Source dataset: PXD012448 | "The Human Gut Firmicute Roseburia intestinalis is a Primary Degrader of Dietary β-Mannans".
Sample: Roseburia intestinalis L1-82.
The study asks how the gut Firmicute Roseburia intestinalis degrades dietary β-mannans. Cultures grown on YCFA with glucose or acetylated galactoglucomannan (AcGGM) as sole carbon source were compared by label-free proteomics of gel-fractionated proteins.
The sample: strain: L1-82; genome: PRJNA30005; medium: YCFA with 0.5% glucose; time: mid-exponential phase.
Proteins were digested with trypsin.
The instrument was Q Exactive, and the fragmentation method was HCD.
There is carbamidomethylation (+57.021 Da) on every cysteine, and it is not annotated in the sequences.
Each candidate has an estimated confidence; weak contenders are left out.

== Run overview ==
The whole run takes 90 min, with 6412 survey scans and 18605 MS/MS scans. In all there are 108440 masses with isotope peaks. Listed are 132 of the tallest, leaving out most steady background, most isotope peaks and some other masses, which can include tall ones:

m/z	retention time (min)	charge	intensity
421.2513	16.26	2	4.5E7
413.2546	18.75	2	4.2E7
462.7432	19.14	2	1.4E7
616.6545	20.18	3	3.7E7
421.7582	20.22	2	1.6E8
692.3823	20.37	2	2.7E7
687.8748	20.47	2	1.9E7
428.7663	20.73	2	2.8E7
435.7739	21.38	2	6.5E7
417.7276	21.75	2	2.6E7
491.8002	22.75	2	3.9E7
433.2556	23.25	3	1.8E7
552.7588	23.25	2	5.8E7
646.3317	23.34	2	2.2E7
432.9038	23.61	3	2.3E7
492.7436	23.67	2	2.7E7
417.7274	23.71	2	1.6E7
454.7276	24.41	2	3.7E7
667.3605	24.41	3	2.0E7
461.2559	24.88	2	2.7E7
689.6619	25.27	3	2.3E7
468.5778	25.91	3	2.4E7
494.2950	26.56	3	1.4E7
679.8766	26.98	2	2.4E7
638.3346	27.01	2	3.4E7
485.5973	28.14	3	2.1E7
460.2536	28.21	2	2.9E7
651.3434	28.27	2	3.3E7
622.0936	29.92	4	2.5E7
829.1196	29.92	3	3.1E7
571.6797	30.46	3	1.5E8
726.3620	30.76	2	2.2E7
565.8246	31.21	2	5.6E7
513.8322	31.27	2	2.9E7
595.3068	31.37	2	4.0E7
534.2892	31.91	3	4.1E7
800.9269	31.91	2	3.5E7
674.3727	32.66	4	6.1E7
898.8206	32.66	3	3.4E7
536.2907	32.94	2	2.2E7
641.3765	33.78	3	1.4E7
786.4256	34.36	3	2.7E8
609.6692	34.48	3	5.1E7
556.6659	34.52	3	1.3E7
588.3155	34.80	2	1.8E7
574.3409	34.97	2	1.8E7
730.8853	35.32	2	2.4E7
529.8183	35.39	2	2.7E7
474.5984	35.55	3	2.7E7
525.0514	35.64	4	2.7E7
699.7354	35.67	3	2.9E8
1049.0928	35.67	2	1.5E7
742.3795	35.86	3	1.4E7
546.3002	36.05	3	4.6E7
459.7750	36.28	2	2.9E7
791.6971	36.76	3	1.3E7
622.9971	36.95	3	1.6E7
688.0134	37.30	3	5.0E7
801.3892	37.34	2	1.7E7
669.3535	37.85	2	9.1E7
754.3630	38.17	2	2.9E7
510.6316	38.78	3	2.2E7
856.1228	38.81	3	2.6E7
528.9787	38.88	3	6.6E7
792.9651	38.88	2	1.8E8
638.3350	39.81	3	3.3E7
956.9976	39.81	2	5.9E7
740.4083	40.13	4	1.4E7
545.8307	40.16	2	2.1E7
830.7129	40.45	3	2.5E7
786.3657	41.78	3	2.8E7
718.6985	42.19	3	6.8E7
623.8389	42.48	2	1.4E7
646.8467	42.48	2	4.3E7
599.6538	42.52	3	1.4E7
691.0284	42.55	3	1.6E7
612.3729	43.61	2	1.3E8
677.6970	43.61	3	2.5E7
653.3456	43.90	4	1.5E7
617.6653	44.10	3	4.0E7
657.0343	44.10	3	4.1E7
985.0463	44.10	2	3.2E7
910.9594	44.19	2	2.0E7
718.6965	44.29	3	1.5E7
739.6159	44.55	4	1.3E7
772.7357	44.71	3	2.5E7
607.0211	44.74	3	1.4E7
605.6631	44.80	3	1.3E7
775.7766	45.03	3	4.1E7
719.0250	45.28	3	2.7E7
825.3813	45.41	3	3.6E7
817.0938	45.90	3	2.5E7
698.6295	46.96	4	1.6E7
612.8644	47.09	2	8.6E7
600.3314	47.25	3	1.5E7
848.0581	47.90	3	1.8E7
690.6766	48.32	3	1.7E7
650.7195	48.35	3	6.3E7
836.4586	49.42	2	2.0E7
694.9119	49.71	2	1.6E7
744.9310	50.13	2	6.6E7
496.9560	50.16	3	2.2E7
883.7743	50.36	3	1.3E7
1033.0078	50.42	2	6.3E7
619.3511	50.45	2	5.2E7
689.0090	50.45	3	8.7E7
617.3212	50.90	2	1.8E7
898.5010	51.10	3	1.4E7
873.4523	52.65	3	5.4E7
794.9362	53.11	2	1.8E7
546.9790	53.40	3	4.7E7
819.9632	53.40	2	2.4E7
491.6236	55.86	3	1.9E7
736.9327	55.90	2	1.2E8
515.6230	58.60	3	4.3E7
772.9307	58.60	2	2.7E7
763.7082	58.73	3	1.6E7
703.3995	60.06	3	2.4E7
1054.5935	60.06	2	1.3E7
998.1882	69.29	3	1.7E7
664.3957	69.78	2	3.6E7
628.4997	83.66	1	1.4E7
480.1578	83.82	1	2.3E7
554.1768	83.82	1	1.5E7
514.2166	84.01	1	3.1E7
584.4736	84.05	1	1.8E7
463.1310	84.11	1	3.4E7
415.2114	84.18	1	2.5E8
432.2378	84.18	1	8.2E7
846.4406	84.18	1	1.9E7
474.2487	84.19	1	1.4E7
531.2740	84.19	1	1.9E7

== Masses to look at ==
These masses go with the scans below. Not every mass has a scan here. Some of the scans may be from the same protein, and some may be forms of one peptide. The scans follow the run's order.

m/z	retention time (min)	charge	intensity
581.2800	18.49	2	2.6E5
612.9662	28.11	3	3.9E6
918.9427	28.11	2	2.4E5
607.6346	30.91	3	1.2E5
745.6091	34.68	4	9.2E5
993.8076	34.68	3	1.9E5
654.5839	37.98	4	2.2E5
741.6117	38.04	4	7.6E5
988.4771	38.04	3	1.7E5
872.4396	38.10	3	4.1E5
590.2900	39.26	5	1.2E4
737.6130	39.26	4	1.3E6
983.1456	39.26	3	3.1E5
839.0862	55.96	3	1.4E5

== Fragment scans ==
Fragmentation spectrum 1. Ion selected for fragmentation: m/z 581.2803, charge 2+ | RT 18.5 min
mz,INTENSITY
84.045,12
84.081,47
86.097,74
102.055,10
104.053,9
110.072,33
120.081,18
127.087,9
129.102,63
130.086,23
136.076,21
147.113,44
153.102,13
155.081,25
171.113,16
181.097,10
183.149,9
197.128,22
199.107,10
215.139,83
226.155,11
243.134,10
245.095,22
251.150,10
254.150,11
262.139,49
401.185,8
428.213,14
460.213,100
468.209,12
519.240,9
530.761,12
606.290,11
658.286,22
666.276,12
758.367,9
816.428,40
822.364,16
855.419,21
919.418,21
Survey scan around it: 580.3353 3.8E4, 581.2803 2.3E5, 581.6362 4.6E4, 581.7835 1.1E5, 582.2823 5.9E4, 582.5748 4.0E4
Annotated peaks:
y1: 147.113
y2: 262.139
y5: 519.240
y6: 666.276
y8: 822.364
y9: 919.418
y9 2+: 460.213
b2: 243.134
y1-H2O: 129.102
y1-NH3: 130.086
y8-CH4SO: 758.367
y9-CH4SO: 855.419
y9-CH4SO 2+: 428.213
a1: 102.055
a2: 215.139
internal PG-CO: 127.087
internal PG: 155.081
internal PGV: 254.150
internal PGVM[+15.9949]: 401.185
E-H2O immonium: 84.045
K-NH3 immonium: 84.081
L/I immonium: 86.097
M immonium: 104.053
Top hit: ELPGVM[+15.9949]AADDK
Posterior probability: 99%

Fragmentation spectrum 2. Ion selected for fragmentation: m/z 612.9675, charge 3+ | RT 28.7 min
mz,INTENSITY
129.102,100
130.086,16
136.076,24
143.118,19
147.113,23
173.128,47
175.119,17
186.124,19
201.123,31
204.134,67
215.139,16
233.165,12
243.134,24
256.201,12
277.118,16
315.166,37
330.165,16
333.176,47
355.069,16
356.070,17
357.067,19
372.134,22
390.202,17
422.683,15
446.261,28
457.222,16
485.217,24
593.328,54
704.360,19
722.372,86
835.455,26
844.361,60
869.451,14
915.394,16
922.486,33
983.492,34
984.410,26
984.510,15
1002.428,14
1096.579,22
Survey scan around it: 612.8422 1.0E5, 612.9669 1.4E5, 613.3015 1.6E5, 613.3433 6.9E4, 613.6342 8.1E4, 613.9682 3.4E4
Annotated peaks:
y1: 147.113
y2: 204.134
y3: 333.176
y4: 446.261
y5: 593.328
y6: 722.372
y7: 835.455
y8: 922.486
b3: 372.134
b4: 485.217
b9: 844.361
b9 2+: 422.683
b10: 915.394
b11: 1002.428
y1-H2O: 129.102
y1-NH3: 130.086
y2-H2O: 186.124
y3-H2O: 315.166
y6-H2O: 704.360
b11-H2O: 984.410
a4: 457.222
internal IS-CO: 173.128
internal IS: 201.123
internal LE-CO: 215.139
internal LE: 243.134
internal EF: 277.118
internal SLE: 330.165
internal LEF: 390.202
Top hit: M[+15.9949]SHISTGGGASLEFLEGK
Posterior probability: 99%

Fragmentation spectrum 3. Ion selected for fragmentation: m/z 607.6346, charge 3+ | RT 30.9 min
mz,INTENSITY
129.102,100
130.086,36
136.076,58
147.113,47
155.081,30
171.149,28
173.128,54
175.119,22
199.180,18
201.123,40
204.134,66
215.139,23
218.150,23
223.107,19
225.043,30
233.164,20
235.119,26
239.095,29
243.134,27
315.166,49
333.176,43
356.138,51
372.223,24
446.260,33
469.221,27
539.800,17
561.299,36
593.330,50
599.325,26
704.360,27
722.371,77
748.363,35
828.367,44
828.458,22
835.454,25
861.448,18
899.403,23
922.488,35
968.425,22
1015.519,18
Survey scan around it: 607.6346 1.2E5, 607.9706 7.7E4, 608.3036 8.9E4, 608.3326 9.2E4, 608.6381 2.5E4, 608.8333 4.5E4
Compared with scan 2, this peptide measures about 16.00 Da lighter. Shared peaks include scan 2's y1, y2, y3, y4, y5, y6, y7 and y8. Shifted by that mass: scan 2's b3 to 356.138, b4 to 469.221, b9 to 828.367, b10 to 899.403.
Annotated peaks:
y1: 147.113
y2: 204.134
y3: 333.176
y4: 446.260
y5: 593.330
y6: 722.371
y7: 835.454
y8: 922.488
b3: 356.138
b4: 469.221
b9: 828.367
b10: 899.403
y1-H2O: 129.102
y1-NH3: 130.086
y3-H2O: 315.166
y6-H2O: 704.360
b11-H2O: 968.425
internal IS-CO: 173.128
internal IS: 201.123
internal LE-CO: 215.139
internal LE: 243.134
Top hit: MSHISTGGGASLEFLEGK
Posterior probability: 99%

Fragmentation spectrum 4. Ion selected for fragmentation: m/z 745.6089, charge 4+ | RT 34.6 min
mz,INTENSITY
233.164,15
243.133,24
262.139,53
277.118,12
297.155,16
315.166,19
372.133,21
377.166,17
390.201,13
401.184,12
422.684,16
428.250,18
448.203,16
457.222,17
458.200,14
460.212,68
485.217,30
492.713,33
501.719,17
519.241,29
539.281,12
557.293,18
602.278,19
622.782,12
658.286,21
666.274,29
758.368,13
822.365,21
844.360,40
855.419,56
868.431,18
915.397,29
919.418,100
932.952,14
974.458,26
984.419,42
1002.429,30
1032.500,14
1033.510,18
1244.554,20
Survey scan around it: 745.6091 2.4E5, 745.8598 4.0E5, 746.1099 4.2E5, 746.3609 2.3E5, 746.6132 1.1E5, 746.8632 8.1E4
Relative to scan 2, the neutral mass is about 1142.53 Da heavier. Recurring here: scan 2's b3, b4, b9, b9 2+, b10 and b11.
Annotated peaks:
y2: 262.139
y3: 377.166
y4: 448.203
y5: 519.241
y6: 666.274
y8: 822.365
y9: 919.418
y9 2+: 460.212
y10: 1032.500
y16 2+: 868.431
y17 2+: 932.952
b3: 372.133
b4: 485.217
b9: 844.360
b9 2+: 422.684
b10: 915.397
b10 2+: 458.200
b11: 1002.429
b11 2+: 501.719
b13: 1244.554
b13 2+: 622.782
b19 2+: 974.458
y6-CH4SO: 602.278
y8-CH4SO: 758.368
y9-CH4SO: 855.419
b11-H2O: 984.419
b11-H2O 2+: 492.713
a4: 457.222
internal LE: 243.133
internal EF: 277.118
internal EGK-H2O: 297.155
internal EGK: 315.166
internal LEF: 390.201
internal PGVM[+15.9949]: 401.184
internal LEGK: 428.250
Top hit: M[+15.9949]SHISTGGGASLEFLEGKELPGVM[+15.9949]AADDK
Posterior probability: 99%

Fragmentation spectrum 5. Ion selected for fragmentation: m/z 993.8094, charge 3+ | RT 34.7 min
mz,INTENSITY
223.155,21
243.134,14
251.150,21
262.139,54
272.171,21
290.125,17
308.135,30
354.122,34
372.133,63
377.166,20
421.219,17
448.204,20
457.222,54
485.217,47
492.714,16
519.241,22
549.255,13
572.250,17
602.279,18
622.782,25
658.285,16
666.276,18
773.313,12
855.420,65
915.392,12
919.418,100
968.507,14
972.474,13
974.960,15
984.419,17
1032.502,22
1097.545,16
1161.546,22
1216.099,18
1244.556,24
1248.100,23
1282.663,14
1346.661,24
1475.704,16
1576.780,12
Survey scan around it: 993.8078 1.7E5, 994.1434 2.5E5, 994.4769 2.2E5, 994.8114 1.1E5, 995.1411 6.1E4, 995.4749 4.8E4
Same neutral mass as scan 4, in a different charge state and at about the same time. Recurring here: scan 4's b13 2+, y2, y3, y4, y5, y6, y9 and y10.
Annotated peaks:
y2: 262.139
y3: 377.166
y4: 448.204
y5: 519.241
y6: 666.276
y9: 919.418
y10: 1032.502
y11: 1161.546
y13: 1346.661
y14: 1475.704
y25 2+: 1248.100
b3: 372.133
b4: 485.217
b5: 572.250
b10: 915.392
b13: 1244.556
b13 2+: 622.782
y6-CH4SO: 602.279
y9-CH4SO: 855.420
y10-CH4SO: 968.507
y11-CH4SO: 1097.545
y13-CH4SO: 1282.663
y25-CH4SO 2+: 1216.099
b3-CH4SO: 308.135
b3-H2O: 354.122
b4-CH4SO: 421.219
b11-H2O: 984.419
b11-H2O 2+: 492.714
b12-H2O 2+: 549.255
a4: 457.222
parent-CH4SO 3+: 972.474
internal HI-CO: 223.155
internal LE: 243.134
internal HI: 251.150
Top hit: M[+15.9949]SHISTGGGASLEFLEGKELPGVM[+15.9949]AADDK
Posterior probability: 99%

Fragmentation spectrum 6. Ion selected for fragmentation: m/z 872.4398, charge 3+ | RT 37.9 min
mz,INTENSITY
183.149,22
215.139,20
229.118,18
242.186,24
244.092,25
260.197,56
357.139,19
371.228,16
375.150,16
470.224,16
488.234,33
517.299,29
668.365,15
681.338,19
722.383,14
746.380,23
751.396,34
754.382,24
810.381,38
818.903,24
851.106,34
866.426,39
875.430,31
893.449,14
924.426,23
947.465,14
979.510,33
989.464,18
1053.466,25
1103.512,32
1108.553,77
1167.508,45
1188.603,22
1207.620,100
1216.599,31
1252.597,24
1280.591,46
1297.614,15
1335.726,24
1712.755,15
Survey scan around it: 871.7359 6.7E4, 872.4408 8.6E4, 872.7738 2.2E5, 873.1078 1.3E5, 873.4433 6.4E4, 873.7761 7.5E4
Annotated peaks:
y2: 260.197
y5: 517.299
y7: 751.396
y8: 866.426
y9: 979.510
y10: 1108.553
y11: 1207.620
y12: 1335.726
y12 2+: 668.365
b5: 681.338
b6: 810.381
b7: 924.426
b8: 1053.466
b9: 1167.508
b10: 1280.591
b12 2+: 754.382
b13 2+: 818.903
y2-H2O: 242.186
y3-H2O: 371.228
b6-CH4SO: 746.380
b8-CH4SO: 989.464
b9-CH4SO: 1103.512
b10-CH4SO: 1216.599
a10: 1252.597
parent-CH4SO 3+: 851.106
internal TL: 215.139
internal VE: 229.118
internal EN: 244.092
Top hit: M[+15.9949]RYTLENENLKVEIDSFGAEIK
Posterior probability: 99%

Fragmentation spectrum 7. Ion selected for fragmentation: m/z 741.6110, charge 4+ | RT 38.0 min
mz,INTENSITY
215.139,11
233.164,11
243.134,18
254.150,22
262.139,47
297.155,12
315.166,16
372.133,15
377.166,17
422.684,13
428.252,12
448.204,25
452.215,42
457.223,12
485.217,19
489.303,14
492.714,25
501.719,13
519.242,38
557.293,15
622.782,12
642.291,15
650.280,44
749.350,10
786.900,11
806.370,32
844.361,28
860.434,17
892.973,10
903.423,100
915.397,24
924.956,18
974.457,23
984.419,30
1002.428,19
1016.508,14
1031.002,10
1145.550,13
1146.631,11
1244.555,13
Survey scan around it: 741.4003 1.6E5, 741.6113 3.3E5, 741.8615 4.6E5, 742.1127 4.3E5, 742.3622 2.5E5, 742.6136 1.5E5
Compared with scan 5, the neutral mass is about 15.99 Da lighter. The peaks in common include that scan's b4, b10, b13, b13 2+, y2, y3, y4 and y5. Shifted by that mass: scan 5's y6 to 650.280, y9 to 903.423, y10 to 1016.508, y11 to 1145.550.
Annotated peaks:
y2: 262.139
y3: 377.166
y4: 448.204
y5: 519.242
y6: 650.280
y7: 749.350
y8: 806.370
y9: 903.423
y9 2+: 452.215
y10: 1016.508
y11: 1145.550
y15 2+: 786.900
y16 2+: 860.434
y17 2+: 924.956
b3: 372.133
b4: 485.217
b9: 844.361
b9 2+: 422.684
b10: 915.397
b11: 1002.428
b11 2+: 501.719
b13: 1244.555
b13 2+: 622.782
b19 2+: 974.457
b20 2+: 1031.002
b11-H2O: 984.419
b11-H2O 2+: 492.714
a4: 457.223
internal LE-CO: 215.139
internal LE: 243.134
internal PGV: 254.150
internal EGK-H2O: 297.155
internal EGK: 315.166
internal LEGK: 428.252
Top hit: M[+15.9949]SHISTGGGASLEFLEGKELPGVMAADDK
Posterior probability: 99%

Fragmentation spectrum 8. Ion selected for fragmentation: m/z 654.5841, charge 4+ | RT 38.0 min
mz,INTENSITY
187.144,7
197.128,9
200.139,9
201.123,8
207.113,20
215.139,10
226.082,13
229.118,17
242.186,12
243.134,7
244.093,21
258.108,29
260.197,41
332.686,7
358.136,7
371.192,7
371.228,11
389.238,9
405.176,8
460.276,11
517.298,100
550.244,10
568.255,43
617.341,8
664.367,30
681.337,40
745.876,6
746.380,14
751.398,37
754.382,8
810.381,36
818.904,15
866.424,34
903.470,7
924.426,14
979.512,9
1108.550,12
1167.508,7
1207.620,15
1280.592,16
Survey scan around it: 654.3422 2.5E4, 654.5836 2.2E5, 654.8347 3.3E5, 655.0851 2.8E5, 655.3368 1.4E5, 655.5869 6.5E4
The same neutral mass as scan 6, at another charge and at about the same time. Recurring here: scan 6's b13 2+, y2, y5, y7, y8, y9, y10 and y11.
Annotated peaks:
y2: 260.197
y3: 389.238
y4: 460.276
y5: 517.298
y6: 664.367
y6 2+: 332.686
y7: 751.398
y8: 866.424
y9: 979.512
y10: 1108.550
y11: 1207.620
y16 2+: 903.470
b4: 568.255
b5: 681.337
b6: 810.381
b7: 924.426
b9: 1167.508
b10: 1280.592
b12 2+: 754.382
b13 2+: 818.904
y2-H2O: 242.186
y3-H2O: 371.228
b4-H2O: 550.244
b5-CH4SO: 617.341
b6-CH4SO: 746.380
b12-NH3 2+: 745.876
internal TL-CO: 187.144
internal TL-H2O: 197.128
internal VE-CO: 201.123
internal TL: 215.139
internal EN-H2O: 226.082
internal VE: 229.118
internal LE: 243.134
internal EN: 244.093
internal GAE: 258.108
internal NEN: 358.136
internal GAEI: 371.192
internal FGAE: 405.176
Top hit: M[+15.9949]RYTLENENLKVEIDSFGAEIK
Posterior probability: 99%

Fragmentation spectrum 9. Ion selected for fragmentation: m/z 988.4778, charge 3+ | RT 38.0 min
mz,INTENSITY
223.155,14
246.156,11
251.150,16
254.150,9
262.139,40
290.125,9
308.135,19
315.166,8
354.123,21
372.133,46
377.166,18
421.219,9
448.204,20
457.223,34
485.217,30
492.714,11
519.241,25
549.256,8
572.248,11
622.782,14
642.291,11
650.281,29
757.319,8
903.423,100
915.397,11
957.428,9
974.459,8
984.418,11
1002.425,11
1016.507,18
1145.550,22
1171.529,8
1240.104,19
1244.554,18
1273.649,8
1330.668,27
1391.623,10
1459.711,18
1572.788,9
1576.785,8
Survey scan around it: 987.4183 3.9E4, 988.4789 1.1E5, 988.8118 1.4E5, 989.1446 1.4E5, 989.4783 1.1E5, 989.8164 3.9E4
The same neutral mass as scan 7, in a different charge state and at about the same time. Recurring here: scan 7's y2, y3, y4, y5, y6, y9, y10 and y11.
Annotated peaks:
y2: 262.139
y3: 377.166
y4: 448.204
y5: 519.241
y6: 650.281
y9: 903.423
y10: 1016.507
y11: 1145.550
y12: 1273.649
y13: 1330.668
y14: 1459.711
y15: 1572.788
y25 2+: 1240.104
b3: 372.133
b4: 485.217
b5: 572.248
b10: 915.397
b11: 1002.425
b13: 1244.554
b13 2+: 622.782
b14: 1391.623
b19 2+: 974.459
b3-CH4SO: 308.135
b3-H2O: 354.123
b4-CH4SO: 421.219
b11-H2O: 984.418
b11-H2O 2+: 492.714
b12-H2O 2+: 549.256
a4: 457.223
internal HI-CO: 223.155
internal HI: 251.150
internal PGV: 254.150
internal EGK: 315.166
Top hit: M[+15.9949]SHISTGGGASLEFLEGKELPGVMAADDK
Posterior probability: 99%

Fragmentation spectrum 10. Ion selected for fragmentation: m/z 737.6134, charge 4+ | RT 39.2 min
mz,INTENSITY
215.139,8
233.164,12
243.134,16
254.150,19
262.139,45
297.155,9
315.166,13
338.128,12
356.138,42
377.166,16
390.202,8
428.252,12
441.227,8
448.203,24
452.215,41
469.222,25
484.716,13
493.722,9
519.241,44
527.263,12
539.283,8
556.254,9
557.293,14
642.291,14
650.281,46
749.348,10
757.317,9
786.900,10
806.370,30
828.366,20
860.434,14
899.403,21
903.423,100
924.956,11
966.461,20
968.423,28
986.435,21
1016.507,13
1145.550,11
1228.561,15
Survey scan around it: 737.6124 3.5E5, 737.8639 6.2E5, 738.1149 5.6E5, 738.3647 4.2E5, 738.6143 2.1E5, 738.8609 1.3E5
Relative to scan 9, this peptide measures about 15.99 Da lighter. The peaks in common include scan 9's y2, y3, y4, y5, y6, y9, y10 and y11. Shifted by that mass: scan 9's b3 to 356.138, b4 to 469.222, b5 to 556.254, b10 to 899.403, b11 to 986.435.
Annotated peaks:
y2: 262.139
y3: 377.166
y4: 448.203
y5: 519.241
y6: 650.281
y7: 749.348
y8: 806.370
y9: 903.423
y9 2+: 452.215
y10: 1016.507
y11: 1145.550
y15 2+: 786.900
y16 2+: 860.434
y17 2+: 924.956
b3: 356.138
b4: 469.222
b5: 556.254
b9: 828.366
b10: 899.403
b11: 986.435
b11 2+: 493.722
b13: 1228.561
b19 2+: 966.461
b3-H2O: 338.128
b11-H2O: 968.423
b11-H2O 2+: 484.716
a4: 441.227
internal LE-CO: 215.139
internal LE: 243.134
internal PGV: 254.150
internal EGK-H2O: 297.155
internal EGK: 315.166
internal LEF: 390.202
internal LEGK: 428.252
internal PGVMAA: 527.263
Top hit: MSHISTGGGASLEFLEGKELPGVMAADDK
Posterior probability: 99%

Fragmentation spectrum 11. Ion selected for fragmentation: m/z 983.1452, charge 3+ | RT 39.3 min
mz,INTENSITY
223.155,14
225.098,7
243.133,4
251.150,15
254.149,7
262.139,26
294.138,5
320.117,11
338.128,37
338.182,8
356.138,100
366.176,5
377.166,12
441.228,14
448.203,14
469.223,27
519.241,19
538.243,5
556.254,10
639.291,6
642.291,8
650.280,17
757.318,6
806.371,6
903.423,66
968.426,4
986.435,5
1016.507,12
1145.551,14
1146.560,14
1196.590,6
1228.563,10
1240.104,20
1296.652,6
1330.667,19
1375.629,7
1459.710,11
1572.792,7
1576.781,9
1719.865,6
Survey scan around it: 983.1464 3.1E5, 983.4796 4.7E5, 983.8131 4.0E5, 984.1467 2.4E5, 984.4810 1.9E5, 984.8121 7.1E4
Same neutral mass as scan 10, at another charge and at about the same time. Recurring here: that scan's y3, y4, y5, y6, y8, y9, y10 and y11.
Annotated peaks:
y2: 262.139
y3: 377.166
y4: 448.203
y5: 519.241
y6: 650.280
y8: 806.371
y9: 903.423
y10: 1016.507
y11: 1145.551
y13: 1330.667
y14: 1459.710
y15: 1572.792
y16: 1719.865
y24 2+: 1196.590
y25 2+: 1240.104
y26 2+: 1296.652
b3: 356.138
b4: 469.223
b5: 556.254
b11: 986.435
b13: 1228.563
b14: 1375.629
y7-H2O 2+: 366.176
b3-H2O: 338.128
b5-H2O: 538.243
b6-H2O: 639.291
b11-H2O: 968.426
a4: 441.228
internal HI-CO: 223.155
internal SH: 225.098
internal LE: 243.133
internal HI: 251.150
internal PGV: 254.149
internal SHI: 338.182
y11 isotope: 1146.560
Top hit: MSHISTGGGASLEFLEGKELPGVMAADDK
Posterior probability: 99%

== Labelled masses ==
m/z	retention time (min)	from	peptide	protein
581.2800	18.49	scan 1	ELPGVM[+15.9949]AADDK	pgk
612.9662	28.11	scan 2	M[+15.9949]SHISTGGGASLEFLEGK	pgk
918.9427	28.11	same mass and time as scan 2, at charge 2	M[+15.9949]SHISTGGGASLEFLEGK	pgk
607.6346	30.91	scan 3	MSHISTGGGASLEFLEGK	pgk
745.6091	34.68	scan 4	M[+15.9949]SHISTGGGASLEFLEGKELPGVM[+15.9949]AADDK	pgk
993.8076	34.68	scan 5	M[+15.9949]SHISTGGGASLEFLEGKELPGVM[+15.9949]AADDK	pgk
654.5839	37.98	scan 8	M[+15.9949]RYTLENENLKVEIDSFGAEIK	Aldose 1-epimerase (C7G8X7)
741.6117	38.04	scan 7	M[+15.9949]SHISTGGGASLEFLEGKELPGVMAADDK	pgk
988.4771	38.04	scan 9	M[+15.9949]SHISTGGGASLEFLEGKELPGVMAADDK	pgk
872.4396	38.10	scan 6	M[+15.9949]RYTLENENLKVEIDSFGAEIK	Aldose 1-epimerase (C7G8X7)
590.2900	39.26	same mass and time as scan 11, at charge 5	MSHISTGGGASLEFLEGKELPGVMAADDK	pgk
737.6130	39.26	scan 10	MSHISTGGGASLEFLEGKELPGVMAADDK	pgk
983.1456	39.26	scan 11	MSHISTGGGASLEFLEGKELPGVMAADDK	pgk
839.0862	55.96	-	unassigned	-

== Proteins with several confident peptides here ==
- Scans 1, 2, 3, 4, 5, 7, 9, 10 and 11: 3 peptides of Phosphoglycerate kinase (pgk, C7GDN2). These scans cover residues 379-407 of its 407 residues.